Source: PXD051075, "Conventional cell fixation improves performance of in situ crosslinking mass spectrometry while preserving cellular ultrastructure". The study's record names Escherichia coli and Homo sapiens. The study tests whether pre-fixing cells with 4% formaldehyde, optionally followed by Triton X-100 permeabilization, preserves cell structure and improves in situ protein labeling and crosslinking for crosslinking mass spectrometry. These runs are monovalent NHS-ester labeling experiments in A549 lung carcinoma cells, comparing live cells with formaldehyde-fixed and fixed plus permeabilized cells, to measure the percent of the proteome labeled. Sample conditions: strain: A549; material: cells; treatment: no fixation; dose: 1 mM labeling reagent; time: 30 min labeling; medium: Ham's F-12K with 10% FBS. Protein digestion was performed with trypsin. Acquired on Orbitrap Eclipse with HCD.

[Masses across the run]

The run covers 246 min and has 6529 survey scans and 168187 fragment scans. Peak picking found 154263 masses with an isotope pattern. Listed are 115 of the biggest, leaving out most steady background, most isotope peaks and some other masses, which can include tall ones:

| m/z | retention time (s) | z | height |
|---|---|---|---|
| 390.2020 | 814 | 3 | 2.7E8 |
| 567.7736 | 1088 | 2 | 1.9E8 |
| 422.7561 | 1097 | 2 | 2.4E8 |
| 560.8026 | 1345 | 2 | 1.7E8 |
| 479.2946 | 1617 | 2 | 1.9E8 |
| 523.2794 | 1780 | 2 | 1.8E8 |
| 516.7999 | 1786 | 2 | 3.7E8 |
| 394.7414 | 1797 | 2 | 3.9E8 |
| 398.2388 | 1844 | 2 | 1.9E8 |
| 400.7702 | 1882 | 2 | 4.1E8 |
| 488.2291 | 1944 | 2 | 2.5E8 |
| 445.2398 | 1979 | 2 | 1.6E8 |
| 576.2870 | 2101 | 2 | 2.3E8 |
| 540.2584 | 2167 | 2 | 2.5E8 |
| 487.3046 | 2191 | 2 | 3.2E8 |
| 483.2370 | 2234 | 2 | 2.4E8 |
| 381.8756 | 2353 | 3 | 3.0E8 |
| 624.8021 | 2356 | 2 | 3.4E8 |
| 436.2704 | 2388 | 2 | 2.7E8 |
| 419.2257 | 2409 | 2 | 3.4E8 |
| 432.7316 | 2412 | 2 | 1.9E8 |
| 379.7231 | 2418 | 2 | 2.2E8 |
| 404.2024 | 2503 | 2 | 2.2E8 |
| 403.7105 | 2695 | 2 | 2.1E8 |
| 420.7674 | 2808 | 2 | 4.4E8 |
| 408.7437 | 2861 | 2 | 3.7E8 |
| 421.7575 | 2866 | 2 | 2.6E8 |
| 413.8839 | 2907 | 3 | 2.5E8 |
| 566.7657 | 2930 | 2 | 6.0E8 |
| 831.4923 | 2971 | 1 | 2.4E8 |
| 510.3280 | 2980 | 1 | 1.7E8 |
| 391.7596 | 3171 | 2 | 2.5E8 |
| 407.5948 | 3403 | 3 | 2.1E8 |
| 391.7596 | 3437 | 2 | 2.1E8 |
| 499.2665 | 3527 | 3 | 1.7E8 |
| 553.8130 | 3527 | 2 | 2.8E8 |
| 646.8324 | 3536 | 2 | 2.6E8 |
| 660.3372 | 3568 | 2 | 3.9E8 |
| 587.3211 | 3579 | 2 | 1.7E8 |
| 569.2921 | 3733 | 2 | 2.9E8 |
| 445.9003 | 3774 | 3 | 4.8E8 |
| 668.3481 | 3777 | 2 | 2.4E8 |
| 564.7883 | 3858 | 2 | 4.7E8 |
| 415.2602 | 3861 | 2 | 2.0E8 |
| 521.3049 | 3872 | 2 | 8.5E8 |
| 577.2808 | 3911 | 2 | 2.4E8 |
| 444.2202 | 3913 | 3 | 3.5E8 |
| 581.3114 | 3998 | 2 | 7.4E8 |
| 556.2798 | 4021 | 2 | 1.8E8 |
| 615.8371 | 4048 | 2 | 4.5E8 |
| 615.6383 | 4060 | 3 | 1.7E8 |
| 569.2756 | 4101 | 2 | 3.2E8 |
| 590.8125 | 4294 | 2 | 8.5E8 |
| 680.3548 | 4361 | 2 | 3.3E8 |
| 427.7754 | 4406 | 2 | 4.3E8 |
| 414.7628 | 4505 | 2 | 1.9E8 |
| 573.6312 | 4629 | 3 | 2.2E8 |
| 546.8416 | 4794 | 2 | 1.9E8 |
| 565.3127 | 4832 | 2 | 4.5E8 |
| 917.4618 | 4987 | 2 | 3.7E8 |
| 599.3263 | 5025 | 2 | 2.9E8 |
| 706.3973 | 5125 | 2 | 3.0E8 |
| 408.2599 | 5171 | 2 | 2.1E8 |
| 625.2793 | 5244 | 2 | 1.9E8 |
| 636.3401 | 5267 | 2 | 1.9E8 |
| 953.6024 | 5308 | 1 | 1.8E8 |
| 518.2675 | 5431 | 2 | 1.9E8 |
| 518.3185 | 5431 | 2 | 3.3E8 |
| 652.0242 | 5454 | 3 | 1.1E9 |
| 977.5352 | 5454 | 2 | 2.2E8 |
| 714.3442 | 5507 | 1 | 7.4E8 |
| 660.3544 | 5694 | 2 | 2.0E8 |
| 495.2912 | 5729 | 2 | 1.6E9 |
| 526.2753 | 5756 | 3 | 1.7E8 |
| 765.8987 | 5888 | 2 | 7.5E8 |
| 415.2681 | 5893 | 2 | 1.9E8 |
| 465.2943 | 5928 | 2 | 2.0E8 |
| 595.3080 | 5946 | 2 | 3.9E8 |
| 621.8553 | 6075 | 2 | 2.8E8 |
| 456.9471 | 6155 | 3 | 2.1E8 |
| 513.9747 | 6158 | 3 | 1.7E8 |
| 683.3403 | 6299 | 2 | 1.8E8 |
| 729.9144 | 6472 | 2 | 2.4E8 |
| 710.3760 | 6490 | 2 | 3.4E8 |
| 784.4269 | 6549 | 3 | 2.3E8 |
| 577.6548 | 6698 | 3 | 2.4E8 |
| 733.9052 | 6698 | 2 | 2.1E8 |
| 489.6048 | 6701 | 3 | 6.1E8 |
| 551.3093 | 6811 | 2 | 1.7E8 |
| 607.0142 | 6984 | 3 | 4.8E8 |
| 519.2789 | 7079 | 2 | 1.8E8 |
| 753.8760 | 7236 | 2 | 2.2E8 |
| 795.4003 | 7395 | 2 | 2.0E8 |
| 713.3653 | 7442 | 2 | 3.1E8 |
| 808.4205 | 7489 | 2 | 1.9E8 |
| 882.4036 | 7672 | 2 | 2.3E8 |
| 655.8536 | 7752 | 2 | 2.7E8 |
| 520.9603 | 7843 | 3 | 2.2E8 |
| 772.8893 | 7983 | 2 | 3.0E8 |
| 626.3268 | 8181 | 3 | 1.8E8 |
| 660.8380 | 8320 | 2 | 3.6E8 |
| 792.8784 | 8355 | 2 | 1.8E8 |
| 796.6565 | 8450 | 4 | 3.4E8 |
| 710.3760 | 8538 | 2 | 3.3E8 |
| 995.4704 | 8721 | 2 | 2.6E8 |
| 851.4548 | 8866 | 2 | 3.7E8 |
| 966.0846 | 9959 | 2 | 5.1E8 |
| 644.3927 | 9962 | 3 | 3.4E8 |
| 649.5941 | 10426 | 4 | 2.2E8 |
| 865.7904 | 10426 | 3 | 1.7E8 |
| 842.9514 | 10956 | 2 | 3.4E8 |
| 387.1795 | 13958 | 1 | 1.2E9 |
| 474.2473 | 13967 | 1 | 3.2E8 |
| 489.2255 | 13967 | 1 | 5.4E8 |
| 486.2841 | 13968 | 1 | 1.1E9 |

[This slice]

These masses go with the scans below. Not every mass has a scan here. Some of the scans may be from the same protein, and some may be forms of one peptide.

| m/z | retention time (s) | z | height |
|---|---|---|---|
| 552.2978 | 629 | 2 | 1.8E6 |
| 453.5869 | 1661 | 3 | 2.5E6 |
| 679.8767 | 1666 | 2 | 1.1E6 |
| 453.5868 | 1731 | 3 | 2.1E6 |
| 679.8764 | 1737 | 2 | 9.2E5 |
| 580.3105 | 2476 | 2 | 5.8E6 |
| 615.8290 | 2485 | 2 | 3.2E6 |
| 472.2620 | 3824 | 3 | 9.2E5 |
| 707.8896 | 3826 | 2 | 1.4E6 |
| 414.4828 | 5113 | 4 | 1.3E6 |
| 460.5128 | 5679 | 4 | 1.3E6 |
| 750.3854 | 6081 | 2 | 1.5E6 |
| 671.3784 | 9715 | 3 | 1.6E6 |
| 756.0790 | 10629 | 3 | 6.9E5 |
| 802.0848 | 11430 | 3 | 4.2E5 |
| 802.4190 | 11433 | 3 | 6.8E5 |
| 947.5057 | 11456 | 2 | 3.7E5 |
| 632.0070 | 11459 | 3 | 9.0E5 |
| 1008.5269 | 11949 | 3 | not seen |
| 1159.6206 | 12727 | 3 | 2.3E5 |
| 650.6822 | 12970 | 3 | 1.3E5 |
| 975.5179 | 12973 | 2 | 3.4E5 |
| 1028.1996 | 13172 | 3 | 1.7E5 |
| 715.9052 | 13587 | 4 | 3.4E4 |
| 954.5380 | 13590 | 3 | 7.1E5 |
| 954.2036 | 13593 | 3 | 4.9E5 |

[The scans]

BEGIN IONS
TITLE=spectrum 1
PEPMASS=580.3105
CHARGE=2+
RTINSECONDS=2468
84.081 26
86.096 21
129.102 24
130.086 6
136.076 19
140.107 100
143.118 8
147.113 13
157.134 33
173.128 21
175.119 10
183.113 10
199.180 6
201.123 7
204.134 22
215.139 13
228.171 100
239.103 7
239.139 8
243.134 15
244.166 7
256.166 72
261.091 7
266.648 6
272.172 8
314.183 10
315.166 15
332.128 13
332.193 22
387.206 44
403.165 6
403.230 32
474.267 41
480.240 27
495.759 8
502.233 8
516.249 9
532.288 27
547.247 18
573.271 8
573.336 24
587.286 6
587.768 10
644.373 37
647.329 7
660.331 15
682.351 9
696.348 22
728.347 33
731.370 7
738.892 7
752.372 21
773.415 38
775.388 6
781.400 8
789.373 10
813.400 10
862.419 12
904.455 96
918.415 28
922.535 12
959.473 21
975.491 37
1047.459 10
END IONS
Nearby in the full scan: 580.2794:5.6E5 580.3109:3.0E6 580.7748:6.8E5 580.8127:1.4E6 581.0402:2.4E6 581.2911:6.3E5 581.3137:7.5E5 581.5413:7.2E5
Fragment ions:
y1 +K: 147.113
y2 +G: 204.134
y3 +Q: 332.193
y4 +A: 403.230
y5 +A: 474.267
y6 +V: 573.336
y7 +A: 644.373
y8 +E: 773.415
y9 +M: 904.455
y10 +A: 975.491
b2 +K[Propionyl]A: 256.166
b3 +M: 387.206
b4 +E: 516.249
b5 +A: 587.286
y1-H2O: 129.102
y1-NH3: 130.086
y3-H2O: 314.183
y3-NH3: 315.166
b2-NH3: 239.139
a1: 157.134
a2: 228.171
internal ME: 261.091
internal AME: 332.128
internal AMEA: 403.165
imm K-NH3: 84.081
Leading candidate: K[Propionyl]AMEAVAAQGK
How sure: 85%
From: Phosphoglycerate mutase 1 (PGAM1, P18669) (or a close relative)

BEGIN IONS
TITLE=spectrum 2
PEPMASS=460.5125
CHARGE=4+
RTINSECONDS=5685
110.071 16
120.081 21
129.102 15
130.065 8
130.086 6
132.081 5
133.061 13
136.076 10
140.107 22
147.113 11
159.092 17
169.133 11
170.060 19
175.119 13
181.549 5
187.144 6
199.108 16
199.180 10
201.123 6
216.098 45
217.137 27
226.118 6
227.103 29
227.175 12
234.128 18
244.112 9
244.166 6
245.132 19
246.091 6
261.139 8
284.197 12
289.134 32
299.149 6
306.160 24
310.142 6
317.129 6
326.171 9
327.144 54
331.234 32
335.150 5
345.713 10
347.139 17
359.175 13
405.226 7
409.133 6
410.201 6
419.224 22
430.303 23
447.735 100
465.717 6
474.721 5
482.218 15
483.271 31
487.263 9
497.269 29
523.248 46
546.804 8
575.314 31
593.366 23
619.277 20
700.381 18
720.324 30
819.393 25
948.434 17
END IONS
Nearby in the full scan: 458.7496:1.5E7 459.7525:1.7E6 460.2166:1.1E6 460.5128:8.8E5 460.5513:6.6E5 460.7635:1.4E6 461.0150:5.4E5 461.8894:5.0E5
Fragment ions:
y1 +K: 147.113
y2 +K[Propionyl]: 331.234
y3 +V: 430.303
y4 +Y: 593.366
y5²⁺ +P: 345.713
b6: 700.381
b7²⁺ +H: 419.224
b8²⁺ +G: 447.735
b9²⁺ +V: 497.269
b10²⁺ +V: 546.804
b11²⁺ +G: 575.314
y1-H2O: 129.102
y1-NH3: 130.086
imm H: 110.071
imm Y: 136.076
Leading candidate: IRIDAMHGVVGPYVK[Propionyl]K
How sure: 90%
From: Phosphoglucomutase-1 (PGM1, P36871)

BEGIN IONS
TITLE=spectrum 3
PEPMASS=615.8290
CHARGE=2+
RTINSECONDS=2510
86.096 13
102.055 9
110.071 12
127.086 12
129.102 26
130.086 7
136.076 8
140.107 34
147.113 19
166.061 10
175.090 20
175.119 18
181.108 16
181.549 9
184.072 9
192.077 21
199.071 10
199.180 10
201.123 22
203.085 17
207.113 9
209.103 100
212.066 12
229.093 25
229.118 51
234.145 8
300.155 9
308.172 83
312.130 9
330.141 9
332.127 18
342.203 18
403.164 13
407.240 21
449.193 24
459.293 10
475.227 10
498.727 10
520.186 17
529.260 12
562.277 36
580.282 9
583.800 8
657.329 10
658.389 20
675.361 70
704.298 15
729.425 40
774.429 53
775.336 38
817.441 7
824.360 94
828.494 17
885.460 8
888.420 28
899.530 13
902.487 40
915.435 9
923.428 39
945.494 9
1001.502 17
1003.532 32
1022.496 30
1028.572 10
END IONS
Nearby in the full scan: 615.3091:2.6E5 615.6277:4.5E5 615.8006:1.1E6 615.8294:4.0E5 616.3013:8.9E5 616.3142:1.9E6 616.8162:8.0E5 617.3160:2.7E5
Fragment ions:
y1 +K: 147.113
y4 +GK[Propionyl]A: 459.293
y6 +AQ: 658.389
y7 +A: 729.425
y8 +V: 828.494
y9 +A: 899.530
y10 +E: 1028.572
b2 +AM: 203.085
b3 +E: 332.127
b4 +A: 403.164
y1-H2O: 129.102
y1-NH3: 130.086
y2-NH3: 201.123
a2: 175.090
imm E: 102.055
Leading candidate: AMEAVAAQGK[Propionyl]AK
How sure: 90%
From: Phosphoglycerate mutase 1 (PGAM1, P18669) (or a close relative)

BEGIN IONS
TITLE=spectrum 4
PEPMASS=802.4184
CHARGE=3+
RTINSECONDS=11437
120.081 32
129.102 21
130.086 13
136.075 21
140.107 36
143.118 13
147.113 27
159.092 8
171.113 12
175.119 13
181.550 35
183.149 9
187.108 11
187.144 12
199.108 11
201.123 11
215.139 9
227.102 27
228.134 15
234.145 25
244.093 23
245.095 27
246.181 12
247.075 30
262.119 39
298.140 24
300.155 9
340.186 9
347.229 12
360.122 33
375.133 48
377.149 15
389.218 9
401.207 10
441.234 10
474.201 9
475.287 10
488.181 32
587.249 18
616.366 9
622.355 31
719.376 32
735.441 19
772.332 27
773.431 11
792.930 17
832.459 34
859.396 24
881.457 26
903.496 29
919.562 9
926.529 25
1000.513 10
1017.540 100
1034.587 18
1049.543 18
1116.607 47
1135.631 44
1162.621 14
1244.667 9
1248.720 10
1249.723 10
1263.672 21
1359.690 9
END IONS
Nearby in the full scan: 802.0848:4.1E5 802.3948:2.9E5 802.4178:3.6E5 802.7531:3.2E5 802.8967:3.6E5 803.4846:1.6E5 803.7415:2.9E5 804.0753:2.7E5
Fragment ions:
y1 +K: 147.113
y2 +S: 234.145
y3 +I: 347.229
y4 +Q: 475.287
y5 +F: 622.355
y6 +I: 735.441
y7 +K[Propionyl]: 919.562
y8 +D: 1034.587
y9 +T: 1135.631
y10 +I: 1248.720
y13²⁺ +PEA: 773.431
b2 +FN: 262.119
b9: 859.396
y1-H2O: 129.102
y1-NH3: 130.086
b2-NH3: 245.095
internal APE: 298.140
internal IFQ: 389.218
imm F: 120.081
y10 iso1: 1249.723
Leading candidate: FNISN[Deamidated]GGPAPEAITDK[Propionyl]IFQISK with an M+1 precursor
How sure: 90%
From: Phosphoglucomutase-1 (PGM1, P36871)

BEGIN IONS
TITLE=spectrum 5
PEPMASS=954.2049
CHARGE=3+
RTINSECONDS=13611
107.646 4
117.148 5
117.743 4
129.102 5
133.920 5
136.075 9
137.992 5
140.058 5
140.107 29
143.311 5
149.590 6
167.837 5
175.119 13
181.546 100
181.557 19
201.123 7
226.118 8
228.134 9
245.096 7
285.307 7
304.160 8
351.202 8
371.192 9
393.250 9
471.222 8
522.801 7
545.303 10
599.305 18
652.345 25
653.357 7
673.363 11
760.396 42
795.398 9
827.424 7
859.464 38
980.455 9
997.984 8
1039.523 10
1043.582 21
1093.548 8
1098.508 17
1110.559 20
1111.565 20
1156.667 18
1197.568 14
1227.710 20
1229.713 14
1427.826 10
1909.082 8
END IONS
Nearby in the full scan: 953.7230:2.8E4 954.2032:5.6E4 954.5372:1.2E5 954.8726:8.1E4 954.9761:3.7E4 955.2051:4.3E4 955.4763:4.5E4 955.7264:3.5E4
Fragment ions:
y1 +R: 175.119
y2 +E: 304.160
y4 +LQ: 545.303
y5 +Q: 673.363
y6 +S: 760.396
y7 +V: 859.464
y8 +K[Propionyl]: 1043.582
y9 +L: 1156.667
y10 +A: 1227.710
y12 +SI: 1427.826
b2 +IN: 228.134
b4 +QD: 471.222
b7 +PQV: 795.398
b9 +ML: 1039.523
b10 +A: 1110.559
internal LQE: 371.192
b10 iso1: 1111.565
Leading candidate: INQDPQVMLAPLISIALK[Propionyl]VSQLQER
How sure: 90%
From: Phosphoglucomutase-1 (PGM1, P36871)

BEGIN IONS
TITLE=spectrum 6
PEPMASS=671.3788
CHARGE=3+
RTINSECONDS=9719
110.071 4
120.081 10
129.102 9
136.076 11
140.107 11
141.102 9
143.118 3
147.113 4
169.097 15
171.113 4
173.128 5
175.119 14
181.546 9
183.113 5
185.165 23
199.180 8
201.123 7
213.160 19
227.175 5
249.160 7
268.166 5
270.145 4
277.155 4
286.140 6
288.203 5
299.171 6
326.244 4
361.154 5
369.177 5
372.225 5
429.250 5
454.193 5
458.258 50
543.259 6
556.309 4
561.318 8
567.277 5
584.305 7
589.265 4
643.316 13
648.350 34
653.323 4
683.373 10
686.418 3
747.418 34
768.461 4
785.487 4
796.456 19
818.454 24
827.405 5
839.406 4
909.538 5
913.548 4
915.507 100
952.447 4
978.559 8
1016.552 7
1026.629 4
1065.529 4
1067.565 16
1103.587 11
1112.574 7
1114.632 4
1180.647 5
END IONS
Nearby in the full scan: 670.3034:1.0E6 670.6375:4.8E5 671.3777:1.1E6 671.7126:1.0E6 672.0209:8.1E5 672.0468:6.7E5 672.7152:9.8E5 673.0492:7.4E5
Fragment ions:
y1 +R: 175.119
y2 +I: 288.203
y4 +C[Carbamidomethyl]I: 561.318
y5 +S: 648.350
y6 +V: 747.418
y7 +A: 818.454
y8 +P: 915.507
y8²⁺: 458.258
y9 +T: 1016.552
y10 +S: 1103.587
b2 +LV: 213.160
b3 +I: 326.244
b7: 683.373
b8 +I: 796.456
b9 +L: 909.538
b10-H2O: 978.559
a2: 185.165
a8: 768.461
internal PA-CO: 141.102
internal IG-CO: 143.118
internal PA: 169.097
internal IG: 171.113
internal LS-CO: 173.128
internal LS-H2O: 183.113
internal IL-CO: 199.180
internal LS: 201.123
internal IL: 227.175
internal PAV: 268.166
internal TPA: 270.145
internal N[Deamidated]GI: 286.140
internal IGQ: 299.171
internal SC[Carbamidomethyl]I: 361.154
Leading candidate: LVIGQN[Deamidated]GILSTPAVSC[Carbamidomethyl]IIR
How sure: 95%
From: Phosphoglucomutase-1 (PGM1, P36871)

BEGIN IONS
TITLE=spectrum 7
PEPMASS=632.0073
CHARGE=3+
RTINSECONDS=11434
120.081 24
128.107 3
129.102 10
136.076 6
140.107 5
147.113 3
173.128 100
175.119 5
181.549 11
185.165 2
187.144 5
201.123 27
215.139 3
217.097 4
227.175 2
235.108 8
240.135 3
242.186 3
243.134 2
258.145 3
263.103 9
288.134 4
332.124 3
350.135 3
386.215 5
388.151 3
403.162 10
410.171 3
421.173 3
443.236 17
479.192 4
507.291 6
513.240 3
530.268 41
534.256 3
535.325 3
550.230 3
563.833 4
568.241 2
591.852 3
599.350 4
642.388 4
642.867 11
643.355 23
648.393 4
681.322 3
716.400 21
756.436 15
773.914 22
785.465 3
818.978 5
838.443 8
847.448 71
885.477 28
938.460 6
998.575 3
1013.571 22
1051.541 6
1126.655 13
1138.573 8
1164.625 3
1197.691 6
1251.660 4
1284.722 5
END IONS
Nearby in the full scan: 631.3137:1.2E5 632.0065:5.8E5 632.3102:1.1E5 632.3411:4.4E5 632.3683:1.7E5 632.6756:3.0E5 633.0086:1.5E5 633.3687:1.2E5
Fragment ions:
y1 +R: 175.119
y3 +PN: 386.215
y4 +G: 443.236
y5 +S: 530.268
y6 +L: 643.355
y7 +L: 756.436
y8 +E: 885.477
y9 +K: 1013.571
y9²⁺: 507.291
y10 +L: 1126.655
y10²⁺: 563.833
y11 +A: 1197.691
y11²⁺: 599.350
y12 +S: 1284.722
y12²⁺: 642.867
y13²⁺ +F: 716.400
y14²⁺ +D: 773.914
y15²⁺ +F: 847.448
b2 +SI: 201.123
b10: 1138.573
b11 +L: 1251.660
y5-NH3: 513.240
y15-H2O²⁺: 838.443
a2: 173.128
internal EL-CO: 215.139
internal FS-H2O: 217.097
internal LL: 227.175
internal FS: 235.108
internal KE-H2O: 240.135
internal LK: 242.186
internal EL: 243.134
internal KE: 258.145
internal FD: 263.103
internal DFS-H2O: 332.124
internal DFS: 350.135
internal FDF: 410.171
internal DFSA: 421.173
imm F: 120.081
Leading candidate: SIFDFSALKELLSGPNR
How sure: 99%
From: Phosphoglucomutase-1 (PGM1, P36871)

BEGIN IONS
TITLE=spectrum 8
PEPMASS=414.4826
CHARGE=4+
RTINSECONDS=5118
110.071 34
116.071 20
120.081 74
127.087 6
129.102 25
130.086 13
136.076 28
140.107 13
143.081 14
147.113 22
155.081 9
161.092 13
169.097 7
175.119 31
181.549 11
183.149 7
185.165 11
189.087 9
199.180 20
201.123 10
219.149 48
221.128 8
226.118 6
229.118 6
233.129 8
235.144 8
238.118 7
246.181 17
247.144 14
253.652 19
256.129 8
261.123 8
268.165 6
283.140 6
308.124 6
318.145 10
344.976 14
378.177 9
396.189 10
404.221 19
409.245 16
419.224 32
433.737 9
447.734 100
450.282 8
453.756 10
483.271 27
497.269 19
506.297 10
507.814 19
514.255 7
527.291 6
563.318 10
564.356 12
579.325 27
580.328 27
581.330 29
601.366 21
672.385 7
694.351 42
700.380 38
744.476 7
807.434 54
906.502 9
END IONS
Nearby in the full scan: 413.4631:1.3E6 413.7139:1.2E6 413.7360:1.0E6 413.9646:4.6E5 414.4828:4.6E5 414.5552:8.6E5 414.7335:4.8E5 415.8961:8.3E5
Relative to scan 2, the neutral mass is about 184.12 Da lighter. Shared peaks include that scan's b6, b7²⁺, b8²⁺, b9²⁺ and y1. Shifted by that mass, divided by the ion's charge: scan 2's y3 to 246.181 (y2 here), y4 to 409.245 (y3 here), y5²⁺ to 253.652 (y4²⁺ here).
Fragment ions:
y1 +K: 147.113
y2 +V: 246.181
y3 +Y: 409.245
y4 +P: 506.297
y4²⁺: 253.652
y5 +G: 563.318
b6: 700.380
b7²⁺ +H: 419.224
b8²⁺ +G: 447.734
b9²⁺ +V: 497.269
y1-H2O: 129.102
y1-NH3: 130.086
b2-NH3²⁺: 127.087
a6: 672.385
internal GPY: 318.145
imm H: 110.071
imm Y: 136.076
Leading candidate: IRIDAMHGVVGPYVK
How sure: 99%
From: Phosphoglucomutase-1 (PGM1, P36871)

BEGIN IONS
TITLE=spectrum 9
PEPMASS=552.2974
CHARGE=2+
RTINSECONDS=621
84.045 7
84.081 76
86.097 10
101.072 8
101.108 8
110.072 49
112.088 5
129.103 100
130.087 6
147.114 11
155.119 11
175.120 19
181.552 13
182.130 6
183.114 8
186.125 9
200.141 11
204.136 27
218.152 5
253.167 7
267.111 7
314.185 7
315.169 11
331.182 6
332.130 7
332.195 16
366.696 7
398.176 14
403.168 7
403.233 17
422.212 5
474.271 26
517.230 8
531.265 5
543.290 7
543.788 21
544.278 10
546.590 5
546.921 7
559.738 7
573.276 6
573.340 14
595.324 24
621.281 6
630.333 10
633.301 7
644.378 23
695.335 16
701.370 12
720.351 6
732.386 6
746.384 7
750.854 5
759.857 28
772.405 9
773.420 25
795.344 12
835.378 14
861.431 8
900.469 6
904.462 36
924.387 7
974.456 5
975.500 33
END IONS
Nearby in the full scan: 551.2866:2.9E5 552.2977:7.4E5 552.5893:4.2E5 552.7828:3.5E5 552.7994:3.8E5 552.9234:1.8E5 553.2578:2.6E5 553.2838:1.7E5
Compared with scan 1, this peptide measures about 56.03 Da lighter. Shared peaks include scan 1's y3, y4, y5, y6, y7, y8, y9 and y10. Moved by the same mass: that scan's b2 to 200.141, b3 to 331.182, b5 to 531.265.
Fragment ions:
y1 +K: 147.114
y2 +G: 204.136
y3 +Q: 332.195
y4 +A: 403.233
y5 +A: 474.271
y6 +V: 573.340
y7 +A: 644.378
y8 +E: 773.420
y9 +M: 904.462
y10 +A: 975.500
b2 +KA: 200.141
b3 +M: 331.182
b5 +EA: 531.265
b6 +V: 630.333
b7 +A: 701.370
b8 +A: 772.405
b9 +Q: 900.469
y1-H2O: 129.103
y1-NH3: 130.087
y2-H2O: 186.125
y3-H2O: 314.185
y3-NH3: 315.169
b2-H2O: 182.130
b2-NH3: 183.114
a1: 101.108
precursor-NH3²⁺: 543.788
internal AME: 332.130
internal AMEA: 403.168
imm E-H2O: 84.045
imm K-NH3: 84.081
imm Q: 101.072
Leading candidate: KAMEAVAAQGK
How sure: 99%
From: Phosphoglycerate mutase 1 (PGAM1, P18669) (or a close relative)

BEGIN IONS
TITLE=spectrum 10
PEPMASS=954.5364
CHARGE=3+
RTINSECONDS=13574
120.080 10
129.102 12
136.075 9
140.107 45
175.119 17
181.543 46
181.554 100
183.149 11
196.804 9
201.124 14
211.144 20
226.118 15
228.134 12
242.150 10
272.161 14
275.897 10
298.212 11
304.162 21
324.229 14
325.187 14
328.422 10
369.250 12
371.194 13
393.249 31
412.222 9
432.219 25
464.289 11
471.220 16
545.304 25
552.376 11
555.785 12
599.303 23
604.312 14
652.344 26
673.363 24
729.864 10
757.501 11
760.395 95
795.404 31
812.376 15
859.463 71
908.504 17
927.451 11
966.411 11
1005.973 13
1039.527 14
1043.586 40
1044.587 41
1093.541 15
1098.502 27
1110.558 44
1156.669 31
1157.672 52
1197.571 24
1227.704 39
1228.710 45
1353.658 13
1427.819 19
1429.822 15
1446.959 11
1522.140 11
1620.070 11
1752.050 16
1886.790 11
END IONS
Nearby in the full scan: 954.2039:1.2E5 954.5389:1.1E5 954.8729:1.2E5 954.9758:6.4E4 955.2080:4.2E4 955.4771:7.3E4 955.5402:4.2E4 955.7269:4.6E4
Against scan 5, the neutral mass is about 0.99 Da heavier. The peaks in common include scan 5's b9, b10, y1, y2, y4, y5, y6 and y7. Moved by the same mass: that scan's y8 to 1044.587, y9 to 1157.672, y10 to 1228.710.
Fragment ions:
y1 +R: 175.119
y2 +E: 304.162
y3 +Q: 432.219
y4 +L: 545.304
y5 +Q: 673.363
y6 +S: 760.395
y7 +V: 859.463
y8 +K[Carbamidomethyl]: 1044.587
y9 +L: 1157.672
y10 +A: 1228.710
y15: 1752.050
b2 +IN: 228.134
b4 +QD: 471.220
b7 +PQV: 795.404
b9 +ML: 1039.527
b10 +A: 1110.558
b10-NH3: 1093.541
internal SIA: 272.161
internal IAL: 298.212
internal PLI: 324.229
internal PQV: 325.187
internal LQE: 371.194
Leading candidate: INQDPQVMLAPLISIALK[Carbamidomethyl]VSQLQER
How sure: 90%
From: Phosphoglucomutase-1 (PGM1, P36871)

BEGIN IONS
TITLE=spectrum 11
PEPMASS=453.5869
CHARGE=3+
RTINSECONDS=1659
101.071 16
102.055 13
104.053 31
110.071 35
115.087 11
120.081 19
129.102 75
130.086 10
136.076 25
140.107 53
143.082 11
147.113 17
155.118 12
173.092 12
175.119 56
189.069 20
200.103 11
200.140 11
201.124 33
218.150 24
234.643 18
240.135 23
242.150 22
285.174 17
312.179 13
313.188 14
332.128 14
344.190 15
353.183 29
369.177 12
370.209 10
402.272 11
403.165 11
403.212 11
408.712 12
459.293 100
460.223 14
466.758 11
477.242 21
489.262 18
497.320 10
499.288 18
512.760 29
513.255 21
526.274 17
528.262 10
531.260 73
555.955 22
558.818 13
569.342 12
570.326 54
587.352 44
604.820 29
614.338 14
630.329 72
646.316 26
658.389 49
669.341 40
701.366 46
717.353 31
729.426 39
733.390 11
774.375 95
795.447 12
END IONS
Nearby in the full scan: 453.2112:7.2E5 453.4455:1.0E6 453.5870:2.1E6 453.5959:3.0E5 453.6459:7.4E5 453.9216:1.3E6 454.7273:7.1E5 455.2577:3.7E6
Compared with scan 3, the neutral mass is about 128.10 Da heavier. The peaks in common include scan 3's y1, y4, y6 and y7. Shifted by that mass: that scan's b3 to 460.223 (b4 here), b4 to 531.260 (b5 here).
Fragment ions:
y1 +K: 147.113
y2 +A: 218.150
y3 +K[Propionyl]: 402.272
y4 +G: 459.293
y5 +Q: 587.352
y6 +A: 658.389
y7 +A: 729.426
b2 +KA: 200.140
b4 +ME: 460.223
b5 +A: 531.260
b6 +V: 630.329
b7 +A: 701.366
y1-H2O: 129.102
y1-NH3: 130.086
y2-NH3: 201.124
y5-NH3: 570.326
b5-H2O: 513.255
internal AVA: 242.150
internal GK[Propionyl]A: 313.188
internal AME: 332.128
internal QGK[Propionyl]: 370.209
internal AMEA: 403.165
imm Q: 101.071
imm E: 102.055
imm M: 104.053
Leading candidate: KAMEAVAAQGK[Propionyl]AK
How sure: 90%
From: Phosphoglycerate mutase 1 (PGAM1, P18669) (or a close relative)

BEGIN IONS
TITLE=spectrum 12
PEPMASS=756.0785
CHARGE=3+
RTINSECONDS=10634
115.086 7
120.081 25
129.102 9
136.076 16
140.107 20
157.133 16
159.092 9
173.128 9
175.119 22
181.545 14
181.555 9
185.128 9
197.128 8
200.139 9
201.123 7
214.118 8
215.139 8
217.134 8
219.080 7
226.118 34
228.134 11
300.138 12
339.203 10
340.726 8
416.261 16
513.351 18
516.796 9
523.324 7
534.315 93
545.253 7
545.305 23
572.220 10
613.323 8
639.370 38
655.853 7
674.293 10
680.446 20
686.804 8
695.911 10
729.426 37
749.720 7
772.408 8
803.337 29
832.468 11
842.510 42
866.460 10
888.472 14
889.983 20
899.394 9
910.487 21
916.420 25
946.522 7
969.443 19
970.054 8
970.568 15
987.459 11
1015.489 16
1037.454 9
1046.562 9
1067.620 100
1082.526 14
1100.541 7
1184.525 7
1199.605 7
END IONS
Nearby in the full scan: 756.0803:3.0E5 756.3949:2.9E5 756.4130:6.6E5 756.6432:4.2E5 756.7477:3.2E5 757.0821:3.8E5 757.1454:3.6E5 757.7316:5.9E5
Fragment ions:
y1 +R: 175.119
y3 +GK[Propionyl]: 416.261
y4 +E: 545.305
y5 +K[Propionyl]: 729.426
y6 +I: 842.510
y7 +Q: 970.568
y8 +P: 1067.620
y8²⁺: 534.315
b2 +AL: 185.128
b8: 987.459
b9 +I: 1100.541
b10 +V: 1199.605
b17²⁺: 1046.562
y11-H2O²⁺: 695.911
y14-H2O²⁺: 910.487
b8-H2O: 969.443
b9-H2O: 1082.526
a2: 157.133
internal VP: 197.128
internal PQ: 226.118
internal PQI: 339.203
internal PQIK[Propionyl]: 523.324
internal PFWN: 545.253
internal PFWNE: 674.293
internal PFWNEE: 803.337
imm F: 120.081
imm W: 159.092
Leading candidate: ALPFWNEEIVPQIK[Propionyl]EGK[Propionyl]R
How sure: 90%
From: Phosphoglycerate mutase 1 (PGAM1, P18669) (or a close relative)

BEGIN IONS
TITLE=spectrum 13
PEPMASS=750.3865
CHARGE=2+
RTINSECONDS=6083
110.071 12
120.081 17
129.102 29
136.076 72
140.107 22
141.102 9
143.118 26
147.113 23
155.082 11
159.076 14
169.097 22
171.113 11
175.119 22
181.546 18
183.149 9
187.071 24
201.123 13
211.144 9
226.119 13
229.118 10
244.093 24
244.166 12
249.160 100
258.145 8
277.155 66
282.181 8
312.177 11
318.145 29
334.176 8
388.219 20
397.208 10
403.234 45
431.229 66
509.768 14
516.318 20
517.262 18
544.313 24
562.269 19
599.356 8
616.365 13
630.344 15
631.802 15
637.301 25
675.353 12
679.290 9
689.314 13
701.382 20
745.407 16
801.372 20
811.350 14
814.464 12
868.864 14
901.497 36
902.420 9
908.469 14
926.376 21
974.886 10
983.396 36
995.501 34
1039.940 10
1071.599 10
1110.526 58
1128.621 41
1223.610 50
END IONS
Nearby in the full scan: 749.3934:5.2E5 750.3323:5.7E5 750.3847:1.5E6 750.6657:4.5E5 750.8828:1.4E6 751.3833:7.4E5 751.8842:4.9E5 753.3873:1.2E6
Fragment ions:
y1 +K: 147.113
y5: 616.365
y6 +E: 745.407
y7 +Y: 908.469
y8 +S: 995.501
y9 +D: 1110.526
y10 +I: 1223.610
b2 +LY: 277.155
y1-H2O: 129.102
y2-NH3: 201.123
a2: 249.160
imm Y: 136.076
Leading candidate: LYIDSYEK[Propionyl]DVAK
How sure: 90%
From: Phosphoglucomutase-1 (PGM1, P36871)

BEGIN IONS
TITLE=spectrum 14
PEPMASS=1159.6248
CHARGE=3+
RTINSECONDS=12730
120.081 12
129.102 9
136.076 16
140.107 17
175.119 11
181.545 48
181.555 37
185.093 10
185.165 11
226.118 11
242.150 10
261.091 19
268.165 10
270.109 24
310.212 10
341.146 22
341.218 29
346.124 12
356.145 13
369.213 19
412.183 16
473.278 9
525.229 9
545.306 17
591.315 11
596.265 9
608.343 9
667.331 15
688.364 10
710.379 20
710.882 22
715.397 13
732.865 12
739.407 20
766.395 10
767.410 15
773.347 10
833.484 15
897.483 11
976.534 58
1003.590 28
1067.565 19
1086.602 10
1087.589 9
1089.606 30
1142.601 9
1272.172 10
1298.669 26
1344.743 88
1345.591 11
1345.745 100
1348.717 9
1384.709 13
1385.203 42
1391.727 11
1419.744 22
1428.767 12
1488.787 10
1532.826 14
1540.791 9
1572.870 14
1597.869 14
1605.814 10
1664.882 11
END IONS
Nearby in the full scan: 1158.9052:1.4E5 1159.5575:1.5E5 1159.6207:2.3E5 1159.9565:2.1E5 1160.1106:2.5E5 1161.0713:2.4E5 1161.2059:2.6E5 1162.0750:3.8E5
Fragment ions:
y5: 667.331
y6 +V: 766.395
y8 +PI: 976.534
y9 +I: 1089.606
y9²⁺: 545.306
y12 +PTG: 1344.743
b7: 833.484
b9 +GL: 1003.590
b12 +SEE: 1348.717
b13 +A: 1419.744
b13²⁺: 710.379
b14 +I: 1532.826
y1-H2O: 129.102
internal GIP: 268.165
internal PIV: 310.212
internal LNL: 341.218
internal SEE: 346.124
internal LPTG: 369.213
internal PIVY: 473.278
internal PIVYEL: 715.397
imm Y: 136.076
b13²⁺ iso1: 710.882
y12 iso1: 1345.745
Leading candidate: GIVK[Propionyl]HLEGLSEEAIMELNLPTGIPIVYELDK
How sure: 40%
From: Phosphoglycerate mutase 1 (PGAM1, P18669), if the peptide is right

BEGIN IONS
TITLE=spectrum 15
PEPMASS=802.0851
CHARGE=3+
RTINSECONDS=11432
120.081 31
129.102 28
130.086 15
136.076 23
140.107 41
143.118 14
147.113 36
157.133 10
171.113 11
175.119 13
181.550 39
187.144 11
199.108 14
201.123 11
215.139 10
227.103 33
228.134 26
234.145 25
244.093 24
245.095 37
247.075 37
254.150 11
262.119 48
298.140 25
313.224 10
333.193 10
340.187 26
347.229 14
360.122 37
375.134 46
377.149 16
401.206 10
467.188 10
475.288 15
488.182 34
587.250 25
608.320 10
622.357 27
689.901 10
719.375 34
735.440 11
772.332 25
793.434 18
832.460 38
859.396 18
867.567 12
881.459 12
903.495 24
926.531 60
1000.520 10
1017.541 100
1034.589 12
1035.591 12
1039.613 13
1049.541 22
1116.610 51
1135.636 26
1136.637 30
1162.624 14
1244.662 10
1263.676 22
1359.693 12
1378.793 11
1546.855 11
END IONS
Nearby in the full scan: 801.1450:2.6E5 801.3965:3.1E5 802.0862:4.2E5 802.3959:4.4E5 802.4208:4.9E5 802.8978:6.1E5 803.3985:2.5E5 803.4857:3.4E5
Fragment ions:
y1 +K: 147.113
y2 +S: 234.145
y3 +I: 347.229
y4 +Q: 475.288
y5 +F: 622.357
y6 +I: 735.440
y8 +DK[Carbamidomethyl]: 1035.591
y9 +T: 1136.637
y13: 1546.855
b2 +FN: 262.119
y1-H2O: 129.102
y1-NH3: 130.086
b2-NH3: 245.095
internal APE: 298.140
internal AITD: 401.206
imm F: 120.081
Leading candidate: FNISNGGPAPEAITDK[Carbamidomethyl]IFQISK
How sure: 35%
Other possibilities: FNISNGGPAPEAITD[Carbamidomethyl]KIFQISK - 5%
The site of the modification is ambiguous.
From: Phosphoglucomutase-1 (PGM1, P36871), if the peptide is right

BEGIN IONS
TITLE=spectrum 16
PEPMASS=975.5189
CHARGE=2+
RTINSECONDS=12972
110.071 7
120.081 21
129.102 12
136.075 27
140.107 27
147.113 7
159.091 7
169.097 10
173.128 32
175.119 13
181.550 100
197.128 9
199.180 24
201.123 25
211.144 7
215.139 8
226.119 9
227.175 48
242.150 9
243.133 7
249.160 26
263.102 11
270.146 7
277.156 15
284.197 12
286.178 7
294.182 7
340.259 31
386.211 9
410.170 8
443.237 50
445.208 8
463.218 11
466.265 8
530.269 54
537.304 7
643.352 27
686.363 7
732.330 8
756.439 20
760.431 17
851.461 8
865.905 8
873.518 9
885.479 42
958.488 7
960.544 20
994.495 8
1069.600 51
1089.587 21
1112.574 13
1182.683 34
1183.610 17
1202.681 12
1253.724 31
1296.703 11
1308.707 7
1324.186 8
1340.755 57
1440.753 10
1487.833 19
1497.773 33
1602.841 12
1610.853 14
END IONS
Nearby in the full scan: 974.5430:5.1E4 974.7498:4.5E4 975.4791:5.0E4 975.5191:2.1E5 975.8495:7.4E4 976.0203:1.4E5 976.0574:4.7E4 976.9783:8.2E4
Against scan 7, the neutral mass is about 56.02 Da heavier. The peaks in common include that scan's b2, y1, y3, y4, y5, y6, y7 and y8. Moved by the same mass: scan 7's y9 to 1069.600, y10 to 1182.683, y11 to 1253.724, y12 to 1340.755.
Fragment ions:
y1 +R: 175.119
y3 +PN: 386.211
y4 +G: 443.237
y5 +S: 530.269
y6 +L: 643.352
y7 +L: 756.439
y8 +E: 885.479
y9 +K[Propionyl]: 1069.600
y10 +L: 1182.683
y11 +A: 1253.724
y12 +S: 1340.755
y13 +F: 1487.833
y14 +D: 1602.841
b2 +SI: 201.123
b4 +FD: 463.218
b4-H2O: 445.208
a2: 173.128
internal LL-CO: 199.180
internal EL-CO: 215.139
internal LL: 227.175
internal EL: 243.133
internal FD: 263.102
internal FDF: 410.170
imm F: 120.081
Leading candidate: SIFDFSALK[Propionyl]ELLSGPNR
How sure: 90%
From: Phosphoglucomutase-1 (PGM1, P36871)

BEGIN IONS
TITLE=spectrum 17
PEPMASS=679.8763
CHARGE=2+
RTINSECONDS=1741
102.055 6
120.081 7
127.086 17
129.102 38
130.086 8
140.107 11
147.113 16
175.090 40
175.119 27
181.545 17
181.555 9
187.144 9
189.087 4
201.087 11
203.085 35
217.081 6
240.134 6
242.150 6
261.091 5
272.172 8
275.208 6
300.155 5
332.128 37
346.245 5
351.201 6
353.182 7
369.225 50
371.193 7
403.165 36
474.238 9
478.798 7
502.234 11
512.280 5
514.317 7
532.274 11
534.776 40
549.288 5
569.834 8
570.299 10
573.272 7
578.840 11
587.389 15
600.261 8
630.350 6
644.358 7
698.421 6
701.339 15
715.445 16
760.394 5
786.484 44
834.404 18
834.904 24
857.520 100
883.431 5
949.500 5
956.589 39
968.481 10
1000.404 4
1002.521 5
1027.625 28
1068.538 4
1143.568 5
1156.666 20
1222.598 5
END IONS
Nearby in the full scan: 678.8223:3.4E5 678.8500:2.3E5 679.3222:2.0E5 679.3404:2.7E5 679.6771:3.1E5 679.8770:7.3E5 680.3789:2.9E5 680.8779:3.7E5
Compared with scan 3, this peptide measures about 128.09 Da heavier. Recurring here: that scan's b2, b3, b4 and y1. Moved by the same mass: scan 3's y4 to 587.389 (y5 here), y6 to 786.484 (y7 here), y7 to 857.520 (y8 here), y8 to 956.589 (y9 here), y9 to 1027.625 (y10 here).
Fragment ions:
y1 +K: 147.113
y2 +K: 275.208
y3 +A: 346.245
y5 +GK[Propionyl]: 587.389
y6 +Q: 715.445
y7 +A: 786.484
y8 +A: 857.520
y9 +V: 956.589
y9²⁺: 478.798
y10 +A: 1027.625
y10²⁺: 514.317
y11 +E: 1156.666
y11²⁺: 578.840
y12²⁺ +M: 644.358
b2 +AM: 203.085
b3 +E: 332.128
b4 +A: 403.165
b5 +V: 502.234
b6 +A: 573.272
y1-H2O: 129.102
y1-NH3: 130.086
y6-NH3: 698.421
y11-H2O²⁺: 569.834
a2: 175.090
a5: 474.238
internal EA: 201.087
internal GK[Propionyl]: 242.150
internal ME: 261.091
internal EAV: 300.155
internal EAVA: 371.193
imm E: 102.055
Leading candidate: AMEAVAAQGK[Propionyl]AKK
How sure: 90%
From: Phosphoglycerate mutase 1 (PGAM1, P18669)

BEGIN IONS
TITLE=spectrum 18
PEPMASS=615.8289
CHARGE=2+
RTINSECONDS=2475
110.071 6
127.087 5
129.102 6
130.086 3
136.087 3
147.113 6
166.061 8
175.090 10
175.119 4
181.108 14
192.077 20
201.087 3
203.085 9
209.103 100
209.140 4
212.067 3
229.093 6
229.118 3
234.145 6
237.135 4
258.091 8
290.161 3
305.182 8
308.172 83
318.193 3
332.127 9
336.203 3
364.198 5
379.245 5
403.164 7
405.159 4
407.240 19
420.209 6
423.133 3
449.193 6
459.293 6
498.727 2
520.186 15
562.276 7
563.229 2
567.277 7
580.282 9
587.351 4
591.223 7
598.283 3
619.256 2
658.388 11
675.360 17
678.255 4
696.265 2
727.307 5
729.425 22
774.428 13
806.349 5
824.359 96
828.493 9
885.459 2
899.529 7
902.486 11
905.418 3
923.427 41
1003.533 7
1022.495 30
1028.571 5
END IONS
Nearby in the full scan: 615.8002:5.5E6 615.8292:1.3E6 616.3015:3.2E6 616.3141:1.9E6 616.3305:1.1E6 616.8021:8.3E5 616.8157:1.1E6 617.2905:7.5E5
Fragment ions:
y1 +K: 147.113
y4 +GK[Propionyl]A: 459.293
y5 +Q: 587.351
y6 +A: 658.388
y7 +A: 729.425
y8 +V: 828.493
y9 +A: 899.529
y10 +E: 1028.571
b2 +AM: 203.085
b3 +E: 332.127
b4 +A: 403.164
y1-H2O: 129.102
y1-NH3: 130.086
a2: 175.090
Leading candidate: AMEAVAAQGK[Propionyl]AK
How sure: 40%
From: Phosphoglycerate mutase 1 (PGAM1, P18669) (or a close relative), if the peptide is right

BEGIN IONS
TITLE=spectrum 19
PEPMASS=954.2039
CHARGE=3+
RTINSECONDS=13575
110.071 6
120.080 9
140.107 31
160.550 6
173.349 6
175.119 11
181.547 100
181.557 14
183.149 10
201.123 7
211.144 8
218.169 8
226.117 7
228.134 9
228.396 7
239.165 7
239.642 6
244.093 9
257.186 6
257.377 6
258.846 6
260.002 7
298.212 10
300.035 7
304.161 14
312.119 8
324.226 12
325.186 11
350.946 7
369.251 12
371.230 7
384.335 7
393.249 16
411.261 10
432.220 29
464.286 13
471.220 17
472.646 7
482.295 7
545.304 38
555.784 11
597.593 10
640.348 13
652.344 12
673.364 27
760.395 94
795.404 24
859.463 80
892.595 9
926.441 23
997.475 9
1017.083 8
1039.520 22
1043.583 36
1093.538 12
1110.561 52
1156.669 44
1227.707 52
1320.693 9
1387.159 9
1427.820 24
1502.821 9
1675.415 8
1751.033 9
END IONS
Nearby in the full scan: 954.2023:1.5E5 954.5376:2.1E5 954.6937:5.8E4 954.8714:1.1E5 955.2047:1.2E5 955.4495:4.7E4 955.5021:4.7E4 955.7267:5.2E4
The same precursor as scan 5. Recurring here: scan 5's y4, y5, y6, y7, y8, y9, y10 and y12.
Fragment ions:
y1 +R: 175.119
y2 +E: 304.161
y3 +Q: 432.220
y4 +L: 545.304
y5 +Q: 673.364
y6 +S: 760.395
y7 +V: 859.463
y8 +K[Propionyl]: 1043.583
y9 +L: 1156.669
y10 +A: 1227.707
y12 +SI: 1427.820
y15 +PLI: 1751.033
b2 +IN: 228.134
b4 +QD: 471.220
b7 +PQV: 795.404
b8 +M: 926.441
b9 +L: 1039.520
b10 +A: 1110.561
b12 +PL: 1320.693
b10-NH3: 1093.538
internal PL-CO: 183.149
internal IS: 201.123
internal PL: 211.144
internal PQ: 226.117
internal QD: 244.093
internal LK[Propionyl]: 298.212
internal PLI: 324.226
internal PQV: 325.186
internal ALK[Propionyl]: 369.251
internal K[Propionyl]VS: 371.230
internal PLIS: 411.261
internal PQVMLA: 640.348
Leading candidate: INQDPQVMLAPLISIALK[Propionyl]VSQLQER
How sure: 90%
From: Phosphoglucomutase-1 (PGM1, P36871)

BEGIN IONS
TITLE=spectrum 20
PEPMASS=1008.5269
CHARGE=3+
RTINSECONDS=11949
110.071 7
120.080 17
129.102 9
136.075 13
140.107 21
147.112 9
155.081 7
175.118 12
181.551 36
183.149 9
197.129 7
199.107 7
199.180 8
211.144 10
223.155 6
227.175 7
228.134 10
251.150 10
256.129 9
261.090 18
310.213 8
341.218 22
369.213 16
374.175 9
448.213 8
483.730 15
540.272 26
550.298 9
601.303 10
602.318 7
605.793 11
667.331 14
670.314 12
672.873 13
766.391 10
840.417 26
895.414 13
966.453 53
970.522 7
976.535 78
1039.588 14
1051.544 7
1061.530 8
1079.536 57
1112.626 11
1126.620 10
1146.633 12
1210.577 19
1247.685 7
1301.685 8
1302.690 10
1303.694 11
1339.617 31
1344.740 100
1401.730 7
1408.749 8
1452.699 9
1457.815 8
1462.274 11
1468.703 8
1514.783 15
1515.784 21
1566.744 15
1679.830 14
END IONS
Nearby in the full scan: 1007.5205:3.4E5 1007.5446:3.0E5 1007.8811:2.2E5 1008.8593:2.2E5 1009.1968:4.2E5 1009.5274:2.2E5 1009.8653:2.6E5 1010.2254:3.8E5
Fragment ions:
y1 +K: 147.112
y5: 667.331
y6 +V: 766.391
y8 +PI: 976.535
y10 +GI: 1146.633
y11 +T: 1247.685
y12 +P: 1344.740
y12²⁺: 672.873
y13 +L: 1457.815
b2 +HL: 251.150
b5 +EGL: 550.298
b8 +SEE: 895.414
b8²⁺: 448.213
b9 +A: 966.453
b9²⁺: 483.730
b10 +I: 1079.536
b10²⁺: 540.272
b11 +M: 1210.577
b11²⁺: 605.793
b12 +E: 1339.617
b12²⁺: 670.314
b13 +L: 1452.699
b14 +N: 1566.744
b15 +L: 1679.830
b15²⁺: 840.417
y1-H2O: 129.102
b10-H2O: 1061.530
a2: 223.155
a10: 1051.544
internal LP-CO: 183.149
internal PT: 199.107
internal LP: 211.144
internal LN: 228.134
internal PTG: 256.129
internal ME: 261.090
internal PIV: 310.213
internal LNL: 341.218
internal LPTG: 369.213
internal IME: 374.175
internal PIVYE: 602.318
imm H: 110.071
imm Y: 136.075
Leading candidate: HLEGLSEEAIMELNLPTGIPIVYELDK
How sure: 99%
From: Phosphoglycerate mutase 1 (PGAM1, P18669)

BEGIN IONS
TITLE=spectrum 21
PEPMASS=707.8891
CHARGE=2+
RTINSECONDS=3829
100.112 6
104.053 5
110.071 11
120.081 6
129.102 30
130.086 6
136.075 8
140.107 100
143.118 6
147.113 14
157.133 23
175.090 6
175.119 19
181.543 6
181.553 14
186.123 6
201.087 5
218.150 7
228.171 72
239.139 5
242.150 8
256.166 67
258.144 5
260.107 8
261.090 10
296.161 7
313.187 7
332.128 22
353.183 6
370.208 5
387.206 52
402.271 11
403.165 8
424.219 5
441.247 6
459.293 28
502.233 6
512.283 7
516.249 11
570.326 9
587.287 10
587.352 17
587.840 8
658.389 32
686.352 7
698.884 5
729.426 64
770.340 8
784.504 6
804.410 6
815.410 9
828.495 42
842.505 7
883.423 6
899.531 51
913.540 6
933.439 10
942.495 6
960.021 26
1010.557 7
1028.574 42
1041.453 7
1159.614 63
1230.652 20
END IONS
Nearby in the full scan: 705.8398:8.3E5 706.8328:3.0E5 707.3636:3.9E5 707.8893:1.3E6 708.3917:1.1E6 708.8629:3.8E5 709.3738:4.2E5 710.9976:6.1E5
Against scan 11, this peptide measures about 56.02 Da heavier. Shared peaks include scan 11's y1, y2, y3, y4, y5, y6 and y7. Moved by the same mass: scan 11's b2 to 256.166, b4 to 516.249, b5 to 587.287, b6 to 686.352.
Fragment ions:
y1 +K: 147.113
y2 +A: 218.150
y3 +K[Propionyl]: 402.271
y4 +G: 459.293
y5 +Q: 587.352
y6 +A: 658.389
y7 +A: 729.426
y8 +V: 828.495
y9 +A: 899.531
y10 +E: 1028.574
y11 +M: 1159.614
y12 +A: 1230.652
b2 +K[Propionyl]A: 256.166
b3 +M: 387.206
b4 +E: 516.249
b5 +A: 587.287
b6 +V: 686.352
y1-H2O: 129.102
y1-NH3: 130.086
y5-NH3: 570.326
y10-H2O: 1010.557
b2-NH3: 239.139
a1: 157.133
a2: 228.171
precursor-H2O²⁺: 698.884
internal EA: 201.087
internal GK[Propionyl]: 242.150
internal ME: 261.090
internal GK[Propionyl]A: 313.187
internal AME: 332.128
internal QGK[Propionyl]: 370.208
internal AMEA: 403.165
internal AQGK[Propionyl]: 441.247
imm M: 104.053
Leading candidate: K[Propionyl]AMEAVAAQGK[Propionyl]AK
How sure: 90%
From: Phosphoglycerate mutase 1 (PGAM1, P18669) (or a close relative)

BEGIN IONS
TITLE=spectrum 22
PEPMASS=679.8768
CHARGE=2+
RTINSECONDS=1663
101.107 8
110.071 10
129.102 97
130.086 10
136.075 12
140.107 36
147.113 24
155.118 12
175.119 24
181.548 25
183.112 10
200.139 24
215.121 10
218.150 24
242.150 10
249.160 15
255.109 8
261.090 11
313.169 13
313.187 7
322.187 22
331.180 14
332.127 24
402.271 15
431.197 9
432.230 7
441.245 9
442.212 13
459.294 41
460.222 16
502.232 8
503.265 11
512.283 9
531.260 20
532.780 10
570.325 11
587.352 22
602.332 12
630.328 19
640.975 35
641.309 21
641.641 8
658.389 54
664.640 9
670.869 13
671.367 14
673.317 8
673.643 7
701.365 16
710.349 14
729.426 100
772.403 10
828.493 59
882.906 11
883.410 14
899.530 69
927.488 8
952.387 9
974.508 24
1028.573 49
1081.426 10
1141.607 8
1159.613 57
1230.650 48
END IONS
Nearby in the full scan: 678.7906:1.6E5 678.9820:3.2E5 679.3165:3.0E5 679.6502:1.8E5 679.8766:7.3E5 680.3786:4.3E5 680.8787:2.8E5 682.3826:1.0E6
Same neutral mass as scan 11, at another charge and at about the same time. Recurring here: that scan's b7, y1, y2, y3, y4, y5, y6 and y7.
Fragment ions:
y1 +K: 147.113
y2 +A: 218.150
y3 +K[Propionyl]: 402.271
y4 +G: 459.294
y5 +Q: 587.352
y6 +A: 658.389
y7 +A: 729.426
y8 +V: 828.493
y9 +A: 899.530
y10 +E: 1028.573
y11 +M: 1159.613
y12 +A: 1230.650
b2 +KA: 200.139
b3 +M: 331.180
b4 +E: 460.222
b5 +A: 531.260
b6 +V: 630.328
b7 +A: 701.365
b8 +A: 772.403
b11 +QGK[Propionyl]: 1141.607
y1-H2O: 129.102
y1-NH3: 130.086
y5-NH3: 570.325
b2-NH3: 183.112
b3-H2O: 313.169
b4-H2O: 442.212
a1: 101.107
a4: 432.230
a5: 503.265
a6: 602.332
precursor-H2O²⁺: 670.869
precursor-NH3²⁺: 671.367
internal GK[Propionyl]: 242.150
internal ME: 261.090
internal GK[Propionyl]A: 313.187
internal AME: 332.127
internal MEAV: 431.197
internal AQGK[Propionyl]: 441.245
Leading candidate: KAMEAVAAQGK[Propionyl]AK
How sure: 90%
From: Phosphoglycerate mutase 1 (PGAM1, P18669) (or a close relative)

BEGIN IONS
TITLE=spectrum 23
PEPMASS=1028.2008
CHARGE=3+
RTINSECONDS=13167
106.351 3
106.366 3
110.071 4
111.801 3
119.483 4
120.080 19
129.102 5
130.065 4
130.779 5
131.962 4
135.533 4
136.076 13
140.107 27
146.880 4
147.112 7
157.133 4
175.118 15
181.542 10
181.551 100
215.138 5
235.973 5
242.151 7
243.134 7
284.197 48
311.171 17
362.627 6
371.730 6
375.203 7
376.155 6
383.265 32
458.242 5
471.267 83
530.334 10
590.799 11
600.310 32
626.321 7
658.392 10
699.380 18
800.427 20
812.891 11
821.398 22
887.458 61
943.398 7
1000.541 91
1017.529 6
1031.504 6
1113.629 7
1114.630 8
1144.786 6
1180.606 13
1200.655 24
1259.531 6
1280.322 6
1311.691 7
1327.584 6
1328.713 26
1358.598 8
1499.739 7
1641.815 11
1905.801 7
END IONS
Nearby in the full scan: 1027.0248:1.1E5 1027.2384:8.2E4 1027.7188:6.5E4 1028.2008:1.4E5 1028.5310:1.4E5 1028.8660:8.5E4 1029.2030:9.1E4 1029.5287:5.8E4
Fragment ions:
y1 +R: 175.118
y4 +PAQ: 471.267
y5 +E: 600.310
y6 +V: 699.380
y7 +T: 800.427
y8 +S: 887.458
y9 +I: 1000.541
y10 +I: 1113.629
y11 +S: 1200.655
y12 +Q: 1328.713
b2 +VK[Propionyl]: 284.197
b3 +V: 383.265
b4 +F: 530.334
b5 +Q: 658.392
b9: 1017.529
b10 +Y: 1180.606
b10²⁺: 590.799
b11²⁺ +A: 626.321
b14²⁺ +ENF: 821.398
y12-NH3: 1311.691
b14-NH3²⁺: 812.891
internal IQ: 242.151
internal VFQ: 375.203
imm F: 120.080
imm Y: 136.076
y10 iso1: 1114.630
Leading candidate: VK[Propionyl]VFQSSANYAENFIQSIISTVEPAQR
How sure: 90%
From: Phosphoglucomutase-1 (PGM1, P36871)

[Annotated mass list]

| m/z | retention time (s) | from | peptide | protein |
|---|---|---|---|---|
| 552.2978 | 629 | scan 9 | KAMEAVAAQGK | PGAM1 (or a close relative) |
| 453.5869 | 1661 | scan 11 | KAMEAVAAQGK[Propionyl]AK | PGAM1 (or a close relative) |
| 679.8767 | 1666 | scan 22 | KAMEAVAAQGK[Propionyl]AK | PGAM1 (or a close relative) |
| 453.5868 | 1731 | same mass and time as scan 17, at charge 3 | AMEAVAAQGK[Propionyl]AKK | PGAM1 |
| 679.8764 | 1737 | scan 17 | AMEAVAAQGK[Propionyl]AKK | PGAM1 |
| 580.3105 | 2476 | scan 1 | K[Propionyl]AMEAVAAQGK | PGAM1 (or a close relative) |
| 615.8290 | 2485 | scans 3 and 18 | AMEAVAAQGK[Propionyl]AK | PGAM1 (or a close relative) |
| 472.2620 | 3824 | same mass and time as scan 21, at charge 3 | K[Propionyl]AMEAVAAQGK[Propionyl]AK | PGAM1 (or a close relative) |
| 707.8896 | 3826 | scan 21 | K[Propionyl]AMEAVAAQGK[Propionyl]AK | PGAM1 (or a close relative) |
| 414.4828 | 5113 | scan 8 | IRIDAMHGVVGPYVK | PGM1 |
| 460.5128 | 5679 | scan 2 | IRIDAMHGVVGPYVK[Propionyl]K | PGM1 |
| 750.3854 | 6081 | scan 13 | LYIDSYEK[Propionyl]DVAK | PGM1 |
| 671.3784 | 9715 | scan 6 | LVIGQN[Deamidated]GILSTPAVSC[Carbamidomethyl]IIR | PGM1 |
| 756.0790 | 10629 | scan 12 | ALPFWNEEIVPQIK[Propionyl]EGK[Propionyl]R | PGAM1 (or a close relative) |
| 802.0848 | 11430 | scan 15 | FNISNGGPAPEAITDK[Carbamidomethyl]IFQISK (only a guess) | PGM1, if the peptide is right |
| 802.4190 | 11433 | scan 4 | FNISN[Deamidated]GGPAPEAITDK[Propionyl]IFQISK with an M+1 precursor | PGM1 |
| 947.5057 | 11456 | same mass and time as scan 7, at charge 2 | SIFDFSALKELLSGPNR | PGM1 |
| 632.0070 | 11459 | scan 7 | SIFDFSALKELLSGPNR | PGM1 |
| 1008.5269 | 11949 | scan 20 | HLEGLSEEAIMELNLPTGIPIVYELDK | PGAM1 |
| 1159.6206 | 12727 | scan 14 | GIVK[Propionyl]HLEGLSEEAIMELNLPTGIPIVYELDK (only a guess) | PGAM1, if the peptide is right |
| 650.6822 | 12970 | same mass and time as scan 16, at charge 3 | SIFDFSALK[Propionyl]ELLSGPNR | PGM1 |
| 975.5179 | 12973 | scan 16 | SIFDFSALK[Propionyl]ELLSGPNR | PGM1 |
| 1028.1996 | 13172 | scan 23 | VK[Propionyl]VFQSSANYAENFIQSIISTVEPAQR | PGM1 |
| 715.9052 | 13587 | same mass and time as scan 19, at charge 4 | INQDPQVMLAPLISIALK[Propionyl]VSQLQER | PGM1 |
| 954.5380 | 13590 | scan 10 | INQDPQVMLAPLISIALK[Carbamidomethyl]VSQLQER | PGM1 |
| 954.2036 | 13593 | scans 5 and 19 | INQDPQVMLAPLISIALK[Propionyl]VSQLQER | PGM1 |

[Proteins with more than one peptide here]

- Scans 1, 3, 9, 11, 12, 17, 20, 21 and 22: 6 peptides of Phosphoglycerate mutase 1 (PGAM1, P18669). These scans cover residues 163-180, 196-222 and 241-254 of its 254 residues. 4 of the peptides could also come from a close relative. Scans 14 and 18 may belong here too.
- Scans 2, 4, 5, 6, 7, 8, 10, 13, 16, 19 and 23: 8 peptides of Phosphoglucomutase-1 (PGM1, P36871). These scans cover residues 26-52, 86-104, 131-152, 201-217, 220-235 and 516-552 of its 562 residues. Scan 15 may belong here too.